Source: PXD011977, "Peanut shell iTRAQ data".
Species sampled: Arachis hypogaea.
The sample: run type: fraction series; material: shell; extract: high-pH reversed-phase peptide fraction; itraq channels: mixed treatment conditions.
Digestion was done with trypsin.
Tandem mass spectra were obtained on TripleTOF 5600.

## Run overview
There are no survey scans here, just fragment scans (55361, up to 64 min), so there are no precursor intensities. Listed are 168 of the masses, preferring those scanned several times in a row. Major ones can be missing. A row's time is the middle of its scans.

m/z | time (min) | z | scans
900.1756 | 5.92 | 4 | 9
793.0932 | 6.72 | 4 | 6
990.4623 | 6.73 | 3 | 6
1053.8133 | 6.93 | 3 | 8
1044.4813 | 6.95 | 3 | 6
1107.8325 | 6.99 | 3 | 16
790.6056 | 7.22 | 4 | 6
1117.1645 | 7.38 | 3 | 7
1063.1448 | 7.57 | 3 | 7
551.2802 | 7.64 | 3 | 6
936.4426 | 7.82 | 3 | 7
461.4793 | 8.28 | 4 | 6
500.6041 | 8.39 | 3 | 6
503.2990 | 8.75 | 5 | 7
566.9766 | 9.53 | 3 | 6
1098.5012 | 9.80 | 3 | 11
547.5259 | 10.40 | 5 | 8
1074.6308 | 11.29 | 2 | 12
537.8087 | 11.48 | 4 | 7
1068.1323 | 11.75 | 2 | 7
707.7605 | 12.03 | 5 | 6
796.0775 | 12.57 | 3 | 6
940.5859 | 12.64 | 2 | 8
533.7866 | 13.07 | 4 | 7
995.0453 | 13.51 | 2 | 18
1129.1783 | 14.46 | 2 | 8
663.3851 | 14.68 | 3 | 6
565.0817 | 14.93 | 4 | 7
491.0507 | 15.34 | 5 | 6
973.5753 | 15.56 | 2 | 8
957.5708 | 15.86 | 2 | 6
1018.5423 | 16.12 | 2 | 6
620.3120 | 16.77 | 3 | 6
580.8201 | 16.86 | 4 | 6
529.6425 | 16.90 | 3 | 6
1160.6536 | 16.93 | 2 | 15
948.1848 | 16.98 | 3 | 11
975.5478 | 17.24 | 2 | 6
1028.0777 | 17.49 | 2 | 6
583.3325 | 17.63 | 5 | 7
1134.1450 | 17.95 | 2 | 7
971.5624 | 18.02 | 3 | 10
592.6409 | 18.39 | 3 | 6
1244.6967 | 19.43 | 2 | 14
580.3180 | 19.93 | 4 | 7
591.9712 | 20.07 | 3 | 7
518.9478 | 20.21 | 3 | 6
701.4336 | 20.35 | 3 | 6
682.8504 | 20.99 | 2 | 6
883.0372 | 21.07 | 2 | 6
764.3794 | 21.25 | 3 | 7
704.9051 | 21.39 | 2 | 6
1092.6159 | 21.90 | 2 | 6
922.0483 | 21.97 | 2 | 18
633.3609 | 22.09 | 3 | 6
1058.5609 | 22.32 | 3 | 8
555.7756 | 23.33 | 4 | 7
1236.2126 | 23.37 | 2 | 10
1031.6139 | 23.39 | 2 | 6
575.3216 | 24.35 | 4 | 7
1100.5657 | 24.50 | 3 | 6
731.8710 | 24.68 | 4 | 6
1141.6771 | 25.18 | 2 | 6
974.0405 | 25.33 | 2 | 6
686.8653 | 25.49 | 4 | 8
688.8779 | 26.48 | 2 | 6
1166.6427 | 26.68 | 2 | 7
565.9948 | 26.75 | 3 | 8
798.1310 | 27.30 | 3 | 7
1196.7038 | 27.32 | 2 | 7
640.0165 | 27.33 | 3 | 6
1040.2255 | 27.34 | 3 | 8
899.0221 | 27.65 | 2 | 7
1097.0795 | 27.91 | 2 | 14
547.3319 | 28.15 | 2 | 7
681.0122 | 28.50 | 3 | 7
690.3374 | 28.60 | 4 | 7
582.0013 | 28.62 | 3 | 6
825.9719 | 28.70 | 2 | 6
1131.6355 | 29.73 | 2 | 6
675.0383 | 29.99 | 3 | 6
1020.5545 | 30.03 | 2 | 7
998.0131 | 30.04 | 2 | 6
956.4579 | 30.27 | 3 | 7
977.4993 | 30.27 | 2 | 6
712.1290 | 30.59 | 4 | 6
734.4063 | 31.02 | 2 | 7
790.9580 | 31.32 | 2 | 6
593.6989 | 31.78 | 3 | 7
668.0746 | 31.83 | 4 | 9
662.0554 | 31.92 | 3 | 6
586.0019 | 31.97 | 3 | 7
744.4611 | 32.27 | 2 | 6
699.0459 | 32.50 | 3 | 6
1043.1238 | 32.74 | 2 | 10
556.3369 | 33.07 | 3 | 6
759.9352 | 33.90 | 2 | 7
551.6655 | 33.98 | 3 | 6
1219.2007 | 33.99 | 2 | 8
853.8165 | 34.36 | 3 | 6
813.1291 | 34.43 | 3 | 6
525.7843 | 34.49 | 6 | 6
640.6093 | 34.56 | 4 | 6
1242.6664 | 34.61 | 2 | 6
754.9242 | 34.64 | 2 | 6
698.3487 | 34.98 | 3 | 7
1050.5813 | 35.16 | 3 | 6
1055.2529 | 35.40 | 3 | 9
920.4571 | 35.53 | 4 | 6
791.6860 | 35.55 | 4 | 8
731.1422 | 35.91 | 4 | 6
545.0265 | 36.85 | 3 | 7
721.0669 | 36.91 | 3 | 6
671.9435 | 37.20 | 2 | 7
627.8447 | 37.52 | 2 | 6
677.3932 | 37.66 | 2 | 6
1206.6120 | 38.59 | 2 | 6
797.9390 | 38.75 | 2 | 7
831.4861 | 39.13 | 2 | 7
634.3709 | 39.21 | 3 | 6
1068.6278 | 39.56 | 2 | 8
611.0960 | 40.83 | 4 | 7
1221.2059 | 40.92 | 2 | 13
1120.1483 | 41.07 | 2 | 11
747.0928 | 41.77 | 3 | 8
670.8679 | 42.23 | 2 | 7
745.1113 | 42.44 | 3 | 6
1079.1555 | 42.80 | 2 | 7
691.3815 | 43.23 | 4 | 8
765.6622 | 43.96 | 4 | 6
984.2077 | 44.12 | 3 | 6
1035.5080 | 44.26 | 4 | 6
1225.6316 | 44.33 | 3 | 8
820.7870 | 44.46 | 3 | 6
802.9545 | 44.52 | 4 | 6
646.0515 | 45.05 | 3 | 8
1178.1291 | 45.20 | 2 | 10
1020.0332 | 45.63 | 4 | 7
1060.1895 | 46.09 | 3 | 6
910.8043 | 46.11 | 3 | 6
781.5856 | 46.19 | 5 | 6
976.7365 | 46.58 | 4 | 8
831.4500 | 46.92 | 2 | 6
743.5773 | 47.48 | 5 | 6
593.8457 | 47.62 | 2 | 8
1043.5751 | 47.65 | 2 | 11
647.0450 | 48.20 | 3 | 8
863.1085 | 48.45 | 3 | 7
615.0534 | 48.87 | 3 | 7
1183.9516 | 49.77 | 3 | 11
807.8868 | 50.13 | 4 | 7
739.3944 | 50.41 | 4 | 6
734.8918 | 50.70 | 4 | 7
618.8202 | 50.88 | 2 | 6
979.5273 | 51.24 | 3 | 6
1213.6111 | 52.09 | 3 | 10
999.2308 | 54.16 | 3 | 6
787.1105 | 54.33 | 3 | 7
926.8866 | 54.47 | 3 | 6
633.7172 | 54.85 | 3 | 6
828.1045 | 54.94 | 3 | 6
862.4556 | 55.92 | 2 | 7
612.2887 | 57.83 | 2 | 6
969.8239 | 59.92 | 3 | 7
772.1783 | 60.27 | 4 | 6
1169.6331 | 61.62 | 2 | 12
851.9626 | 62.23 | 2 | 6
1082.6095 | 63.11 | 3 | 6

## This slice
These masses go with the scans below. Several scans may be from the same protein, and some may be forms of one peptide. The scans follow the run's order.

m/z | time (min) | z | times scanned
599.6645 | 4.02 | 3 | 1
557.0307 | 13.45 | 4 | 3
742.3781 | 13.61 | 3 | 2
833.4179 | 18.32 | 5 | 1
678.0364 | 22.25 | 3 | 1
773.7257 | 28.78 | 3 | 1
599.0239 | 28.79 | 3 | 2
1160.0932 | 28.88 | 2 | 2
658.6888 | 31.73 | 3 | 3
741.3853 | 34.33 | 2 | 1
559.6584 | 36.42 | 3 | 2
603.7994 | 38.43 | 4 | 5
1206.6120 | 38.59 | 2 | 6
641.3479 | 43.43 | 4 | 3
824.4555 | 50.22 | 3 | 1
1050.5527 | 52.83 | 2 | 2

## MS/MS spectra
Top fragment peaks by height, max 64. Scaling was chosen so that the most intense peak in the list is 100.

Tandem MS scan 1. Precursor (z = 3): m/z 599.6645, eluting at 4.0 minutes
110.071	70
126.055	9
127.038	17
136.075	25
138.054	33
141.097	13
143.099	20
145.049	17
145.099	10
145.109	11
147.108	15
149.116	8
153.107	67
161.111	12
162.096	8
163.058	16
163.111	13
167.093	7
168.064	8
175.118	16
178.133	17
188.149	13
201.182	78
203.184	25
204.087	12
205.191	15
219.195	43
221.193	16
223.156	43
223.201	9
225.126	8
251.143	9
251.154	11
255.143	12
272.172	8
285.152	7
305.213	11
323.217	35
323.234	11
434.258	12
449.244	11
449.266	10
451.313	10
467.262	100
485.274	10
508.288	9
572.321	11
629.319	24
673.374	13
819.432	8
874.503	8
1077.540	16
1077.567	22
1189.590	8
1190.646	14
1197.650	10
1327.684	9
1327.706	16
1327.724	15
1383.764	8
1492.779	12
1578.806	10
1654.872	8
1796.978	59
Marked peaks: 175.118 (y1 +R), 272.172 (y2 +P), 485.274 (y5 +AAA), 572.321 (y6 +S), 673.374 (y7 +T), 434.258 (b1 +[+304.2054]-E), 1383.764 (b7), 255.143 (y2-NH3), 305.213 (intact tag)
Hits:
1) [+304.2054]-EK[+304.2054]EETSAAAPR (confidence 90%)

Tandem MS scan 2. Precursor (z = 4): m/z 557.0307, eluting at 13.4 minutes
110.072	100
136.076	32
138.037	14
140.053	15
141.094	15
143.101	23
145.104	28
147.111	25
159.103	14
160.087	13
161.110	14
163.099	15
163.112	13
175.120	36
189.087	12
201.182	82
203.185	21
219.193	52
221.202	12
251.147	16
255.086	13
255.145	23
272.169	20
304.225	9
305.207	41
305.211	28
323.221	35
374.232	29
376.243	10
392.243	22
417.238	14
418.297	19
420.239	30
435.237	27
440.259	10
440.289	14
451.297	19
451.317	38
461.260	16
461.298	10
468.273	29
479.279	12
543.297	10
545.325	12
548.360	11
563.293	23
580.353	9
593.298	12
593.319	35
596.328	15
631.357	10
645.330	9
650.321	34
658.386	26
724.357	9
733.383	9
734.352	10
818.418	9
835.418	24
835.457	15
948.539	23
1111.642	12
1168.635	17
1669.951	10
Marked peaks: 175.120 (y1 +R), 272.169 (y2 +P), 435.237 (y3 +Y), 563.293 (y4 +Q), 650.321 (y5 +S), 392.243 (b1 +[+304.2054]-S), 479.279 (b2 +S), 593.319 (b3 +N), 835.457 (b5 +IE), 948.539 (b6 +I), 543.297 (b7++ +H), 255.145 (y2-NH3), 461.260 (b2-H2O), 818.418 (b5-NH3), 1168.635 (b8-H2O), 110.072 (imm(H)), 136.076 (imm(Y)), 305.211 (intact tag)
Hits:
1) [+304.2054]-SSNIEIHTFNQSQYPR (confidence 99%)

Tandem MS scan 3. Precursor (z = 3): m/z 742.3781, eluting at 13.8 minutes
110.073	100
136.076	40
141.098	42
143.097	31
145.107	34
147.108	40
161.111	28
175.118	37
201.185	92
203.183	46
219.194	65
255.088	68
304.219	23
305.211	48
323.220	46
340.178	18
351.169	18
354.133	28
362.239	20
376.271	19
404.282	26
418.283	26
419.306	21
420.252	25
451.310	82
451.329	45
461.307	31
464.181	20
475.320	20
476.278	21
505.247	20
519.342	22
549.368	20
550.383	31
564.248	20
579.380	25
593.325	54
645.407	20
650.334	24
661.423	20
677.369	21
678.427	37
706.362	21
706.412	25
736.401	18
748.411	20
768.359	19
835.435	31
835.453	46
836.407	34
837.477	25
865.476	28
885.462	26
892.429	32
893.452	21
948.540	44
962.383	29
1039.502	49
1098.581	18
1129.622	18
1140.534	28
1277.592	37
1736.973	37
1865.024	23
Same neutral mass as scan 2, at another charge and at about the same time. Shared peaks include scan 2's b3, b5, b6, y1 and y5.
Marked peaks: 175.118 (y1 +R), 650.334 (y5), 892.429 (y7 +NQ), 1039.502 (y8 +F), 1140.534 (y9 +T), 1277.592 (y10 +H), 593.325 (b3 +[+304.2054]-SSN), 706.412 (b4 +I), 835.453 (b5 +E), 948.540 (b6 +I), 110.073 (imm(H)), 136.076 (imm(Y))
Hits:
1) [+304.2054]-SSNIEIHTFNQSQYPR (confidence 99%)

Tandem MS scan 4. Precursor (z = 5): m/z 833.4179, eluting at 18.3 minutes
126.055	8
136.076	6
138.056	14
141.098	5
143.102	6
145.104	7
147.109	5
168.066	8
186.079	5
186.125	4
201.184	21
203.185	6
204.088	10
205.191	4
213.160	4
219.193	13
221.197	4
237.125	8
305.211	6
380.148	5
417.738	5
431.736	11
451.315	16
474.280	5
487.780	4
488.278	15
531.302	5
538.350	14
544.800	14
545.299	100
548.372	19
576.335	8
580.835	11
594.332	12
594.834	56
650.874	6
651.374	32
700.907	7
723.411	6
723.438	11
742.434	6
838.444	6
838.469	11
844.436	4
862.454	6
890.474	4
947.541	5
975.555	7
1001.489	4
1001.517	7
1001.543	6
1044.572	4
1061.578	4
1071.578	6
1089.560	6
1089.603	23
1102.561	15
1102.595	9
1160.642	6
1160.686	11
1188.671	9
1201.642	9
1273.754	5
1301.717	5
Marked peaks: none
Hits: no reliable match

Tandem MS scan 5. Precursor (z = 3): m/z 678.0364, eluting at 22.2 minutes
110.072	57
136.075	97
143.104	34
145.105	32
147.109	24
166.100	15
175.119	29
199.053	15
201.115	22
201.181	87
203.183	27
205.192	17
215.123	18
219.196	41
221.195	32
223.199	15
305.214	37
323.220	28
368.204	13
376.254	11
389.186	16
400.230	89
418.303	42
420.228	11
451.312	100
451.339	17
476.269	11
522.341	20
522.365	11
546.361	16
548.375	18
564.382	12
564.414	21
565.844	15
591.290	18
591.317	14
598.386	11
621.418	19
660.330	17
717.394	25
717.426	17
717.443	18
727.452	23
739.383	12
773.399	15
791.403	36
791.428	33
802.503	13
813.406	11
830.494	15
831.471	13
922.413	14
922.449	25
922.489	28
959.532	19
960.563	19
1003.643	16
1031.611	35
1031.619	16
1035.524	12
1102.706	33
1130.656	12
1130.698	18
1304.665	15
Marked peaks: 451.312 (y1 +K[+304.2054]), 727.452 (y3 +YL), 418.303 (b1 +[+304.2054]-L), 546.361 (b2 +Q), 717.426 (b4 +NG), 830.494 (b5 +L), 959.532 (b6 +E), 1304.665 (b10), 802.503 (a5), 136.075 (imm(Y)), 305.214 (intact tag)
Hits:
1) [+304.2054]-LQNGLEC[+57.0215]GGAYLK[+304.2054] selected as M+1 (confidence 98%)

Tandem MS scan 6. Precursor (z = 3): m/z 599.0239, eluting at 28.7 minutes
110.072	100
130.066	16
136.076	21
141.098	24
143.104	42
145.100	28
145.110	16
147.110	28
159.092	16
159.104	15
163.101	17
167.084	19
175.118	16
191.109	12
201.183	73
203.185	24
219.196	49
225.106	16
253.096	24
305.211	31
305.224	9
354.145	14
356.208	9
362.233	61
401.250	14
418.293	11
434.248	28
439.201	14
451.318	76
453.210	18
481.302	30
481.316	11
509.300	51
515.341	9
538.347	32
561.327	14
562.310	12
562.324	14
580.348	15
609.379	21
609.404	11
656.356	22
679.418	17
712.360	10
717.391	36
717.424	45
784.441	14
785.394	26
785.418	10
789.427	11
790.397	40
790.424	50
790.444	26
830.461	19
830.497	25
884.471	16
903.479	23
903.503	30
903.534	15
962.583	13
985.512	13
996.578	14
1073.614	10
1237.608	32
Marked peaks: 451.318 (y1 +K[+304.2054]), 538.347 (y2 +S), 609.379 (y3 +A), 434.248 (b1 +[+304.2054]-E), 562.310 (b2 +Q), 790.424 (b4 +ID), 903.503 (b5 +L), 1073.614 (b7 +VA), 305.211 (intact tag)
Hits:
1) [+304.2054]-EQIDLVALASK[+304.2054] (confidence 99%)

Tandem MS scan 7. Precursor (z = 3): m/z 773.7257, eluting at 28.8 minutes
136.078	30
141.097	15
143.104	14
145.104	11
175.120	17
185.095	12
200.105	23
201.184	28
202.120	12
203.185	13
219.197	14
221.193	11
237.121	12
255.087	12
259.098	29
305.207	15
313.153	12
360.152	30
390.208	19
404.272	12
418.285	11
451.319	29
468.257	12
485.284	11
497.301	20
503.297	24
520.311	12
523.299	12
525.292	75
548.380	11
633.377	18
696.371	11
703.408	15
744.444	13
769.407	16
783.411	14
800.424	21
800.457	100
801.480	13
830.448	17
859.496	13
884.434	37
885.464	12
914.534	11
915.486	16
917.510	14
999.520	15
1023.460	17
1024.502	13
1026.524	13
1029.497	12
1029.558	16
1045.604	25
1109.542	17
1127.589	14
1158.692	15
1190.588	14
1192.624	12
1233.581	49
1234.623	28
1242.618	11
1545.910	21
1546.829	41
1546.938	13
Marked peaks: 175.120 (y1 +R), 390.208 (y3 +SQ), 503.297 (y4 +I), 703.408 (y6 +SI), 800.457 (y7 +P), 915.486 (y8 +D), 525.292 (b2 +[+304.2054]-GY), 769.407 (b4 +PF), 884.434 (b5 +D), 1026.524 (b7 +AA), 1127.589 (b8 +T), 485.284 (y4-H2O), 1109.542 (b8-H2O), 497.301 (a2), 360.152 (int(PFD)), 136.078 (imm(Y))
Hits:
1) [+304.2054]-GYPFDAATYNDPSIISQR (confidence 99%)

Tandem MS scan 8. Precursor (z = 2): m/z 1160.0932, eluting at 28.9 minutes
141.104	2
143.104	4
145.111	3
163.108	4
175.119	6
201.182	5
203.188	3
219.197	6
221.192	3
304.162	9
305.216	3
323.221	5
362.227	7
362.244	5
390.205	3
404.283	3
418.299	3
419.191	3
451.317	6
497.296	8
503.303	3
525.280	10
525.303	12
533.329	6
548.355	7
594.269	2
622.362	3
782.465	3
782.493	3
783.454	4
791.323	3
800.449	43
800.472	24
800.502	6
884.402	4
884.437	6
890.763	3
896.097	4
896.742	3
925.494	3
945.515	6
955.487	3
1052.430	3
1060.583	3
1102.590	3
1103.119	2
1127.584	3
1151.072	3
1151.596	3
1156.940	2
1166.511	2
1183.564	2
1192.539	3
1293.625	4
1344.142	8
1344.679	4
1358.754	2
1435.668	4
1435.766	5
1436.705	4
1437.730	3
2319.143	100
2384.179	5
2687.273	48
The same neutral mass as scan 7, in a different charge state and at about the same time. Recurring here: scan 7's b2, b5, b8, y1, y3, y4 and y7.
Marked peaks: 175.119 (y1 +R), 390.205 (y3 +SQ), 503.303 (y4 +I), 800.472 (y7 +PSI), 1293.625 (y11), 362.227 (b1 +[+304.2054]-G), 525.303 (b2 +Y), 622.362 (b3 +P), 884.437 (b5 +FD), 955.487 (b6 +A), 1127.584 (b8 +AT), 782.465 (y7-H2O), 497.296 (a2), 1151.072 (prec-H2O++), 305.216 (intact tag)
Hits:
1) [+304.2054]-GYPFDAATYNDPSIISQR (confidence 99%)

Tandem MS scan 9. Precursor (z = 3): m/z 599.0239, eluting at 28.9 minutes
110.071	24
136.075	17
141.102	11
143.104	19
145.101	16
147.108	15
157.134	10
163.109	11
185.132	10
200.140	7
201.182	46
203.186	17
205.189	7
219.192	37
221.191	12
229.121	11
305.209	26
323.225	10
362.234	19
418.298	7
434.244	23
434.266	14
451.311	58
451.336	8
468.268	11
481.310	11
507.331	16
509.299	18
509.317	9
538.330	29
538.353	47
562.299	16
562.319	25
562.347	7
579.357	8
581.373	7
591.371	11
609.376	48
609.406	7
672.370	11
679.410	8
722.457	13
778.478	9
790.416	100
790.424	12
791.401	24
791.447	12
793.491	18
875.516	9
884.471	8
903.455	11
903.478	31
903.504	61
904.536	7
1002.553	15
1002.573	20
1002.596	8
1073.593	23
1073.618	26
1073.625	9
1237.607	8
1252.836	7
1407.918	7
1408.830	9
The same precursor as scan 6 and at about the same time. The peaks in common include scan 6's b2, b4, b5, b7, y1, y2 and y3.
Marked peaks: 451.311 (y1 +K[+304.2054]), 538.353 (y2 +S), 609.376 (y3 +A), 562.319 (b2 +[+304.2054]-EQ), 790.424 (b4 +ID), 903.504 (b5 +L), 1002.573 (b6 +V), 1073.618 (b7 +A), 591.371 (y3-H2O), 875.516 (a5), 305.209 (intact tag)
Hits:
1) [+304.2054]-EQIDLVALASK[+304.2054] (confidence 99%)

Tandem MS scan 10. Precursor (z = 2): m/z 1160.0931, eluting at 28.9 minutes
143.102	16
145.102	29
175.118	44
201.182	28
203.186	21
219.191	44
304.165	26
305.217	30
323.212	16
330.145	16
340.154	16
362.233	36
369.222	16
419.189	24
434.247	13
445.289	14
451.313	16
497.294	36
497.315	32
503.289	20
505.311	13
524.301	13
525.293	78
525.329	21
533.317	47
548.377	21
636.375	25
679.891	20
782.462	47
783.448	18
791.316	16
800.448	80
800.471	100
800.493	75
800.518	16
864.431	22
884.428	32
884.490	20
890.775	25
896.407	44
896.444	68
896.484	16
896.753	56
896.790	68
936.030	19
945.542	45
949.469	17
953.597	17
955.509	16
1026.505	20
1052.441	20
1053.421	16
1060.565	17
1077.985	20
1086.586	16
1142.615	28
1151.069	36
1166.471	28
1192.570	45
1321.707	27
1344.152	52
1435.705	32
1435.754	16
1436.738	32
Same precursor as scan 8 and at about the same time. Recurring here: scan 8's b1, b2, b5, y1 and y7.
Marked peaks: 175.118 (y1 +R), 503.289 (y4 +ISQ), 800.471 (y7 +PSI), 1192.570 (y10 +YND), 1435.705 (y13 +AAT), 362.233 (b1 +[+304.2054]-G), 525.293 (b2 +Y), 884.428 (b5 +PFD), 1026.505 (b7 +AA), 782.462 (y7-H2O), 497.294 (a2), 1151.069 (prec-H2O++)
Hits:
1) [+304.2054]-GYPFDAATYNDPSIISQR (confidence 90%)

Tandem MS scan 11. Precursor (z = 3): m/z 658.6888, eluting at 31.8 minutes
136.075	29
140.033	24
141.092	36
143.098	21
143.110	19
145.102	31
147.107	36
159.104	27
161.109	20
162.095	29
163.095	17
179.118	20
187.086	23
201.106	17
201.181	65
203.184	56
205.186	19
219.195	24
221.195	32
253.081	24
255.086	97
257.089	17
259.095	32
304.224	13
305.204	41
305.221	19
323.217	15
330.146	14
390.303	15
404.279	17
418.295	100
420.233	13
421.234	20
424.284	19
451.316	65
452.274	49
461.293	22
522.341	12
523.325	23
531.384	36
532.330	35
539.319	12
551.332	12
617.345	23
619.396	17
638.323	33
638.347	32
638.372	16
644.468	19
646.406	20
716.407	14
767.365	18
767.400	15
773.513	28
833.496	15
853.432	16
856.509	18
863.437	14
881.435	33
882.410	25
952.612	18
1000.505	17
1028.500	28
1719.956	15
Marked peaks: none
Hits: no peptide assigned

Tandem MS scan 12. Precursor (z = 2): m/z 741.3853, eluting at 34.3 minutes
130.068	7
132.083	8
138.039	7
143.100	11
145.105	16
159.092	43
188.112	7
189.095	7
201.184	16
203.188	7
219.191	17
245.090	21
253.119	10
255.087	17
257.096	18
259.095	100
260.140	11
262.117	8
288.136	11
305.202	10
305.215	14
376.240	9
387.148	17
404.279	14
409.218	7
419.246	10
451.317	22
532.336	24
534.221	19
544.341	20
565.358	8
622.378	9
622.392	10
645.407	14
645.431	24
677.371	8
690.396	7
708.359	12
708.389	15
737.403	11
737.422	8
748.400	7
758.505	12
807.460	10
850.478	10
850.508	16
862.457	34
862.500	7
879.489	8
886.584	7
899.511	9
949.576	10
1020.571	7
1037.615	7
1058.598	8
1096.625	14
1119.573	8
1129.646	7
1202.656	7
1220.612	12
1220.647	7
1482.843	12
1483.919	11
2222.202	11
Marked peaks: 262.117 (y2 +WG), 404.279 (b1 +[+304.2054]-V), 677.371 (b4 +GSE), 748.400 (b5 +A), 862.457 (b6 +N), 1119.573 (b8 +WA), 1220.612 (b9 +T), 159.092 (imm(W))
Hits:
1) [+304.2054]-VGSEANWATWG (confidence 90%)

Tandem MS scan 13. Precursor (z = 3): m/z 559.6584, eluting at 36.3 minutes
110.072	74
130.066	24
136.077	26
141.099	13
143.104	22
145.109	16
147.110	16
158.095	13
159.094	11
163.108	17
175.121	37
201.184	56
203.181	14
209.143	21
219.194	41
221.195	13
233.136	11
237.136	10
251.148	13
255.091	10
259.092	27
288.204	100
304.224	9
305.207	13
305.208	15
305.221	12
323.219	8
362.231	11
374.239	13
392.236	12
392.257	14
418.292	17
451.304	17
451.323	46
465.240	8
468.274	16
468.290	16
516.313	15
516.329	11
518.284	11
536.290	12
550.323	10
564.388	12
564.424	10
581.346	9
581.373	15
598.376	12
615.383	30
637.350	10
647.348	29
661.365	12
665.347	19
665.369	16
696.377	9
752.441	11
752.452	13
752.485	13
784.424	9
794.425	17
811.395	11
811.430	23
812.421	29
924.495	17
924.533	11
Marked peaks: 175.121 (y1 +R), 288.204 (y2 +L), 516.313 (y4 +LD), 615.383 (y5 +V), 752.441 (y6 +H), 468.274 (b1 +[+304.2054]-Y), 696.377 (b3 +LN[+0.9840]), 924.495 (b5 +DL), 637.350 (b8++ +HVL), 158.095 (y1-NH3), 110.072 (imm(H)), 136.077 (imm(Y))
Hits:
1) [+304.2054]-YLN[+0.9840]DLHVLDLR selected as M+1 (confidence 85%)
2) [+304.2054]-YLNDLHVLDLR selected as M+2 (confidence 5%)

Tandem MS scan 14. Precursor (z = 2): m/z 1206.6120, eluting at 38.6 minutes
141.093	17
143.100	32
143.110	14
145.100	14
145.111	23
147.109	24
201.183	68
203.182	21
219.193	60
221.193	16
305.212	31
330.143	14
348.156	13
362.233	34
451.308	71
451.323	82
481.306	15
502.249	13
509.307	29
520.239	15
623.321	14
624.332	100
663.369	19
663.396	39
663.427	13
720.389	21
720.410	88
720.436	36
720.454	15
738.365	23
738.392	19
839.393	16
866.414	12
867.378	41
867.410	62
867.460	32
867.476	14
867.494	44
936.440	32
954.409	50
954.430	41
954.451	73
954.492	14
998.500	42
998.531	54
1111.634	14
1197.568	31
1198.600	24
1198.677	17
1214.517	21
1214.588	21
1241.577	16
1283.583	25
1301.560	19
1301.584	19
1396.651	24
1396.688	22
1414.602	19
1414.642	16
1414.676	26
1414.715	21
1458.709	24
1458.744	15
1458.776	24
Marked peaks: 451.323 (y1 +K[+304.2054]), 663.396 (y3 +PD), 720.410 (y4 +G), 867.494 (y5 +F), 998.531 (y6 +M), 1111.634 (y7 +I), 1458.776 (y10 +PYS), 362.233 (b1 +[+304.2054]-G), 509.307 (b2 +F), 624.332 (b3 +D), 738.365 (b4 +N), 867.410 (b5 +E), 954.451 (b6 +S), 1301.584 (b9 +PYS), 1414.676 (b10 +I), 936.440 (b6-H2O), 1283.583 (b9-H2O), 1396.651 (b10-H2O), 481.306 (a2), 330.143 (int(SPY-H2O)), 348.156 (int(SPY)), 305.212 (intact tag)
Hits:
1) [+304.2054]-GFDNESPYSIMFGPDK[+304.2054] (confidence 99%)

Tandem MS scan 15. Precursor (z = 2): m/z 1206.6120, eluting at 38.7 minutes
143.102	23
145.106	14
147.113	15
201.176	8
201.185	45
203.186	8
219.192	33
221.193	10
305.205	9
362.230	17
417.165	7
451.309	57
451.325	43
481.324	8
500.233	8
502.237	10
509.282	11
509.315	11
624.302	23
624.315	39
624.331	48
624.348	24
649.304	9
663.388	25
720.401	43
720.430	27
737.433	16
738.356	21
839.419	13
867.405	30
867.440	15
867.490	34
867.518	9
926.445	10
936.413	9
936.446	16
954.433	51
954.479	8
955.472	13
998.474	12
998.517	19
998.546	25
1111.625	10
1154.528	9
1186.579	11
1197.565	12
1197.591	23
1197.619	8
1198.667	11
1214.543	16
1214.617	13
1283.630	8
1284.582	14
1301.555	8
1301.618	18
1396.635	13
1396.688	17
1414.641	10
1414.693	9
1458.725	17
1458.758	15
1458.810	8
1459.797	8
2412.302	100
The same precursor as scan 14 and at about the same time. Recurring here: that scan's b6, b10, y1, y3, y5, y6, y7 and y10.
Marked peaks: 451.325 (y1 +K[+304.2054]), 663.388 (y3 +PD), 720.430 (y4 +G), 867.490 (y5 +F), 998.517 (y6 +M), 1111.625 (y7 +I), 1198.667 (y8 +S), 1458.758 (y10 +PY), 362.230 (b1 +[+304.2054]-G), 624.331 (b3 +FD), 867.405 (b5 +NE), 954.433 (b6 +S), 1214.543 (b8 +PY), 1301.618 (b9 +S), 1414.693 (b10 +I), 936.446 (b6-H2O), 1284.582 (b9-NH3), 1396.688 (b10-H2O), 839.419 (a5), 1197.591 (prec-H2O++)
Hits:
1) [+304.2054]-GFDNESPYSIMFGPDK[+304.2054] (confidence 99%)

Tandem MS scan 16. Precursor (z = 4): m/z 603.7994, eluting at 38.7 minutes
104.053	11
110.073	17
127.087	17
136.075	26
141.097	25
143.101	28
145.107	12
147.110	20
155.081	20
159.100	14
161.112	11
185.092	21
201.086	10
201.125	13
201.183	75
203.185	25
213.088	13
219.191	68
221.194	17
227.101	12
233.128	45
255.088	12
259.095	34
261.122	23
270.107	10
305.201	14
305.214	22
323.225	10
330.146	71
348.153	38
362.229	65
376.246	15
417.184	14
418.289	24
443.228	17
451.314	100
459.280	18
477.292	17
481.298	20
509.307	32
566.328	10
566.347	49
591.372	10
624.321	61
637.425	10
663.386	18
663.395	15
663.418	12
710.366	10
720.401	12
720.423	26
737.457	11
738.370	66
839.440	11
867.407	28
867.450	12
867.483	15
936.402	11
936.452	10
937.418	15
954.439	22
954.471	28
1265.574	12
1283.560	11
The same neutral mass as scan 14, at another charge and at about the same time. Recurring here: scan 14's b3, b4, b5, b6, y1, y3, y4 and y5.
Marked peaks: 451.314 (y1 +K[+304.2054]), 566.347 (y2 +D), 663.395 (y3 +P), 720.423 (y4 +G), 867.483 (y5 +F), 362.229 (b1 +[+304.2054]-G), 509.307 (b2 +F), 624.321 (b3 +D), 738.370 (b4 +N), 867.407 (b5 +E), 954.439 (b6 +S), 937.418 (b6-NH3), 1283.560 (b9-H2O), 481.298 (a2), 270.107 (int(GPD)), 330.146 (int(SPY-H2O)), 348.153 (int(SPY)), 104.053 (imm(M)), 136.075 (imm(Y))
Hits:
1) [+304.2054]-GFDNESPYSIMFGPDK[+304.2054] (confidence 99%)

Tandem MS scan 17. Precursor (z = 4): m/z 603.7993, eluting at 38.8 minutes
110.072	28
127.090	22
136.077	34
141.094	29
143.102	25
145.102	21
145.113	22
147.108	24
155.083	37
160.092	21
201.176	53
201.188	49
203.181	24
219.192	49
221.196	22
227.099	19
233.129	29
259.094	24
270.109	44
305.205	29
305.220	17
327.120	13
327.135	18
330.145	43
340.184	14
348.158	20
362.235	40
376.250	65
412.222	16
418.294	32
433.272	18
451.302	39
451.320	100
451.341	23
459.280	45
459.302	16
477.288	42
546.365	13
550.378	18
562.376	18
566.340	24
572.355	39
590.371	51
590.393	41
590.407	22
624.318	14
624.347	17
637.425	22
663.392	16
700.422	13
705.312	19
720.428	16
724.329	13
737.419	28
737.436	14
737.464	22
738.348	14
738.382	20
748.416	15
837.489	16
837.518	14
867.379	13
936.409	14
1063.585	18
Same precursor as scan 16 and at about the same time. Recurring here: that scan's b1, b3, b4, y1, y2, y3 and y4.
Marked peaks: 451.320 (y1 +K[+304.2054]), 566.340 (y2 +D), 663.392 (y3 +P), 720.428 (y4 +G), 362.235 (b1 +[+304.2054]-G), 624.318 (b3 +FD), 738.382 (b4 +N), 136.077 (imm(Y))
Hits:
1) [+304.2054]-GFDNESPYSIMFGPDK[+304.2054] (confidence 90%)

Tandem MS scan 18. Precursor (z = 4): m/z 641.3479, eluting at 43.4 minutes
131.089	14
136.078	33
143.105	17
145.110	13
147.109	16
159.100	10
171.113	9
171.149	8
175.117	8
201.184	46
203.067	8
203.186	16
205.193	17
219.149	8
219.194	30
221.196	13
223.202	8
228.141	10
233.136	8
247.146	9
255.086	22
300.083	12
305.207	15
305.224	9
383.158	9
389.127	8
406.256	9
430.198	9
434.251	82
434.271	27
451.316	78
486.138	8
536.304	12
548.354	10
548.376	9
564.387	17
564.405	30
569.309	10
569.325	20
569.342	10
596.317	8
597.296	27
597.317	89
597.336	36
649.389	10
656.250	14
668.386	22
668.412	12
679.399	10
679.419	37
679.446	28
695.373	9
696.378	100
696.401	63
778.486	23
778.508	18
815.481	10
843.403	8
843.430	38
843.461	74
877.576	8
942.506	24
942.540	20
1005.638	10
Marked peaks: 451.316 (y1 +K[+304.2054]), 564.405 (y2 +L), 679.419 (y3 +D), 778.508 (y4 +V), 877.576 (y5 +V), 1005.638 (y7 +GA), 434.251 (b1 +[+304.2054]-E), 597.317 (b2 +Y), 696.378 (b3 +V), 843.461 (b4 +F), 942.540 (b5 +V), 406.256 (a1), 569.325 (a2), 668.386 (a3), 171.113 (int(VA)), 203.067 (int(N[+0.9840]S)), 219.149 (int(VF-CO)), 247.146 (int(VF)), 430.198 (int(SDNL)), 136.078 (imm(Y))
Hits:
1) [+304.2054]-EYVFVAN[+0.9840]SDNLGAVVDLK[+304.2054] (confidence 45%)
2) [+304.2054]-EYVFVANSDN[+0.9840]LGAVVDLK[+304.2054] (confidence 35%)
3) [+304.2054]-EYVFVANSDNLGAVVDLK[+304.2054] selected as M+1 (confidence 15%)

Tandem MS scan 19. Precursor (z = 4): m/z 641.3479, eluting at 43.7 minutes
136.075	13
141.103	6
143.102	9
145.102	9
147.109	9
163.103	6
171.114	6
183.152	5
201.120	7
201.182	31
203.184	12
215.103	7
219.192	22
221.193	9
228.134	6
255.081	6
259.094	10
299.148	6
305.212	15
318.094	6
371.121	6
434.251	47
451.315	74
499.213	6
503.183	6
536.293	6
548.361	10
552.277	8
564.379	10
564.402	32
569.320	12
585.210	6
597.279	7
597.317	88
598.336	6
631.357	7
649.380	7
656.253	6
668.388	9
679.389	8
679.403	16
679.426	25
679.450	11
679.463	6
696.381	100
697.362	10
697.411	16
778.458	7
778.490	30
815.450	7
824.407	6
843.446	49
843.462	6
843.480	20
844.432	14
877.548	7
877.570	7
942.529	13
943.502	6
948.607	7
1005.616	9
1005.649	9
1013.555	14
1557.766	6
Marked peaks: 451.315 (y1 +K[+304.2054]), 564.402 (y2 +L), 679.426 (y3 +D), 778.490 (y4 +V), 877.570 (y5 +V), 948.607 (y6 +A), 1005.616 (y7 +G), 434.251 (b1 +[+304.2054]-E), 597.317 (b2 +Y), 696.381 (b3 +V), 843.462 (b4 +F), 942.529 (b5 +V), 1013.555 (b6 +A), 1557.766 (b11), 569.320 (a2), 668.388 (a3), 171.114 (int(VA)), 215.103 (int(VD)), 228.134 (int(GAV)), 318.094 (int(SDN[+0.9840])), 136.075 (imm(Y)), 305.212 (intact tag)
Hits:
1) [+304.2054]-EYVFVANSDN[+0.9840]LGAVVDLK[+304.2054] (confidence 40%)
2) [+304.2054]-EYVFVAN[+0.9840]SDNLGAVVDLK[+304.2054] (confidence 30%)
3) [+304.2054]-EYVFVANSDNLGAVVDLK[+304.2054] selected as M+1 (confidence 25%)

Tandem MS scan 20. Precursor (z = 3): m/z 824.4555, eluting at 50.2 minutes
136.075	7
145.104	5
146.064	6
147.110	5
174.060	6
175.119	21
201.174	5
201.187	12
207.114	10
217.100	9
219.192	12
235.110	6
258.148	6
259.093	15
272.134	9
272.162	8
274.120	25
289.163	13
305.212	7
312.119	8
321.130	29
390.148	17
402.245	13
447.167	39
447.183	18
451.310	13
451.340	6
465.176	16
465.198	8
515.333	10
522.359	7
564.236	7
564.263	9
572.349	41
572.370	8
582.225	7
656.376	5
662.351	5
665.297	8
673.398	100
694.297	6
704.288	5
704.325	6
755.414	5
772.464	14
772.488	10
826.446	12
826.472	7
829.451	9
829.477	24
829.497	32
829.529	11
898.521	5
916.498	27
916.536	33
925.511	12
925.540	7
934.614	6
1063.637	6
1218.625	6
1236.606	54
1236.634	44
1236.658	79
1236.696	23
Marked peaks: 451.310 (y1 +K[+304.2054]), 755.414 (b4), 826.472 (b5 +A), 925.540 (b6 +V), 136.075 (imm(Y)), 305.212 (intact tag)
Hits:
1) [+304.2054]-TVSYAVIEGDLLEYYK[+304.2054] (confidence 35%)
2) [+304.2054]-PLLSGVAYAQRVVHSERER (confidence 25%)

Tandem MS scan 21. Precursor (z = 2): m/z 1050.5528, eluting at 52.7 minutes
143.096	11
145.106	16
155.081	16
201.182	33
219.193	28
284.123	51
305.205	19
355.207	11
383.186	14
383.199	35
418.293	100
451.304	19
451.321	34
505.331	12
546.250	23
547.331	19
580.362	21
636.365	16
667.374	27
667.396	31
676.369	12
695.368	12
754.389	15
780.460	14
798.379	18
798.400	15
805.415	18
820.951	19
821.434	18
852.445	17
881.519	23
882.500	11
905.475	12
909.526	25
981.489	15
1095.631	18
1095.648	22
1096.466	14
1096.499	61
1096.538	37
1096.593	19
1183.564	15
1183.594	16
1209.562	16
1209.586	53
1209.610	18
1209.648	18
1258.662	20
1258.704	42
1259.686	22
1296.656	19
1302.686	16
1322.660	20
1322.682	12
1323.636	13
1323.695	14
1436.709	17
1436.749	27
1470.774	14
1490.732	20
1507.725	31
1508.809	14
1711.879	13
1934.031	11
Marked peaks: 451.321 (y1 +K[+304.2054]), 580.362 (y2 +E), 667.396 (y3 +S), 1096.538 (y7), 1209.648 (y8 +L), 1296.656 (y9 +S), 418.293 (b1 +[+304.2054]-I), 547.331 (b2 +E)
Hits:
1) [+304.2054]-IERTSLWGEGSEK[+304.2054] (confidence 70%)

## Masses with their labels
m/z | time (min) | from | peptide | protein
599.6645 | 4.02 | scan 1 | [+304.2054]-EK[+304.2054]EETSAAAPR | Calnexin homolog (A0A445DT61)
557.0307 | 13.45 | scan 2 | [+304.2054]-SSNIEIHTFNQSQYPR | UTP--glucose-1-phosphate uridylyltransferase (A0A445DQ58)
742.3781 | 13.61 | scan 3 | [+304.2054]-SSNIEIHTFNQSQYPR | UTP--glucose-1-phosphate uridylyltransferase (A0A445DQ58)
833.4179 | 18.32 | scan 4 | unknown | -
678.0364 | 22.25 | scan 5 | [+304.2054]-LQNGLEC[+57.0215]GGAYLK[+304.2054] selected as M+1 | Calnexin homolog (A0A445DT61)
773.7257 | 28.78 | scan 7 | [+304.2054]-GYPFDAATYNDPSIISQR | TIP41-like protein (A0A444XWF1)
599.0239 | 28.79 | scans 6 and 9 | [+304.2054]-EQIDLVALASK[+304.2054] | TIP41-like protein (A0A444XWF1)
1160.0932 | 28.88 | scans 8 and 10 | [+304.2054]-GYPFDAATYNDPSIISQR | TIP41-like protein (A0A444XWF1)
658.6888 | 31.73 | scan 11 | unknown | -
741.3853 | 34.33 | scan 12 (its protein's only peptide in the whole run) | [+304.2054]-VGSEANWATWG | DUF3700 domain-containing protein (A0A445BBE0) (rests on one peptide)
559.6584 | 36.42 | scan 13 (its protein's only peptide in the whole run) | [+304.2054]-YLN[+0.9840]DLHVLDLR selected as M+1 | ACB domain-containing protein (A0A445BKI9) (rests on one peptide)
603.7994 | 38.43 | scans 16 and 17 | [+304.2054]-GFDNESPYSIMFGPDK[+304.2054] | Calnexin homolog (A0A445DT61)
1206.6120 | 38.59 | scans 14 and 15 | [+304.2054]-GFDNESPYSIMFGPDK[+304.2054] | Calnexin homolog (A0A445DT61)
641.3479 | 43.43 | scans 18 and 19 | [+304.2054]-EYVFVAN[+0.9840]SDNLGAVVDLK[+304.2054] (modification uncertain) | UTP--glucose-1-phosphate uridylyltransferase (A0A445DQ58)
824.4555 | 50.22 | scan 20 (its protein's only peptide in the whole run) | [+304.2054]-TVSYAVIEGDLLEYYK[+304.2054] (only a guess) | Bet v I/Major latex protein domain-containing protein (A0A445D8I2), if the peptide is right (rests on one peptide)
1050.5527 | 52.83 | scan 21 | [+304.2054]-IERTSLWGEGSEK[+304.2054] (uncertain) | glycerol-3-phosphate dehydrogenase (A0A444XT88), if the peptide is right

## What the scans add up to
- Scans 1, 5, 14, 15, 16 and 17: 3 peptides of Calnexin homolog (Ahy_A03g012339, A0A445DT61). These scans cover residues 108-120, 133-148 and 525-535 of its 542 residues.
- Scans 2, 3, 18 and 19: 2 peptides of UTP--glucose-1-phosphate uridylyltransferase (Ahy_A03g011249, A0A445DQ58). These scans cover residues 158-173 and 220-237 of its 475 residues.
- Scans 6, 7, 8, 9 and 10: 2 peptides of TIP41-like protein (Ahy_B09g099986, A0A444XWF1). These scans cover residues 159-169 and 256-273 of its 288 residues.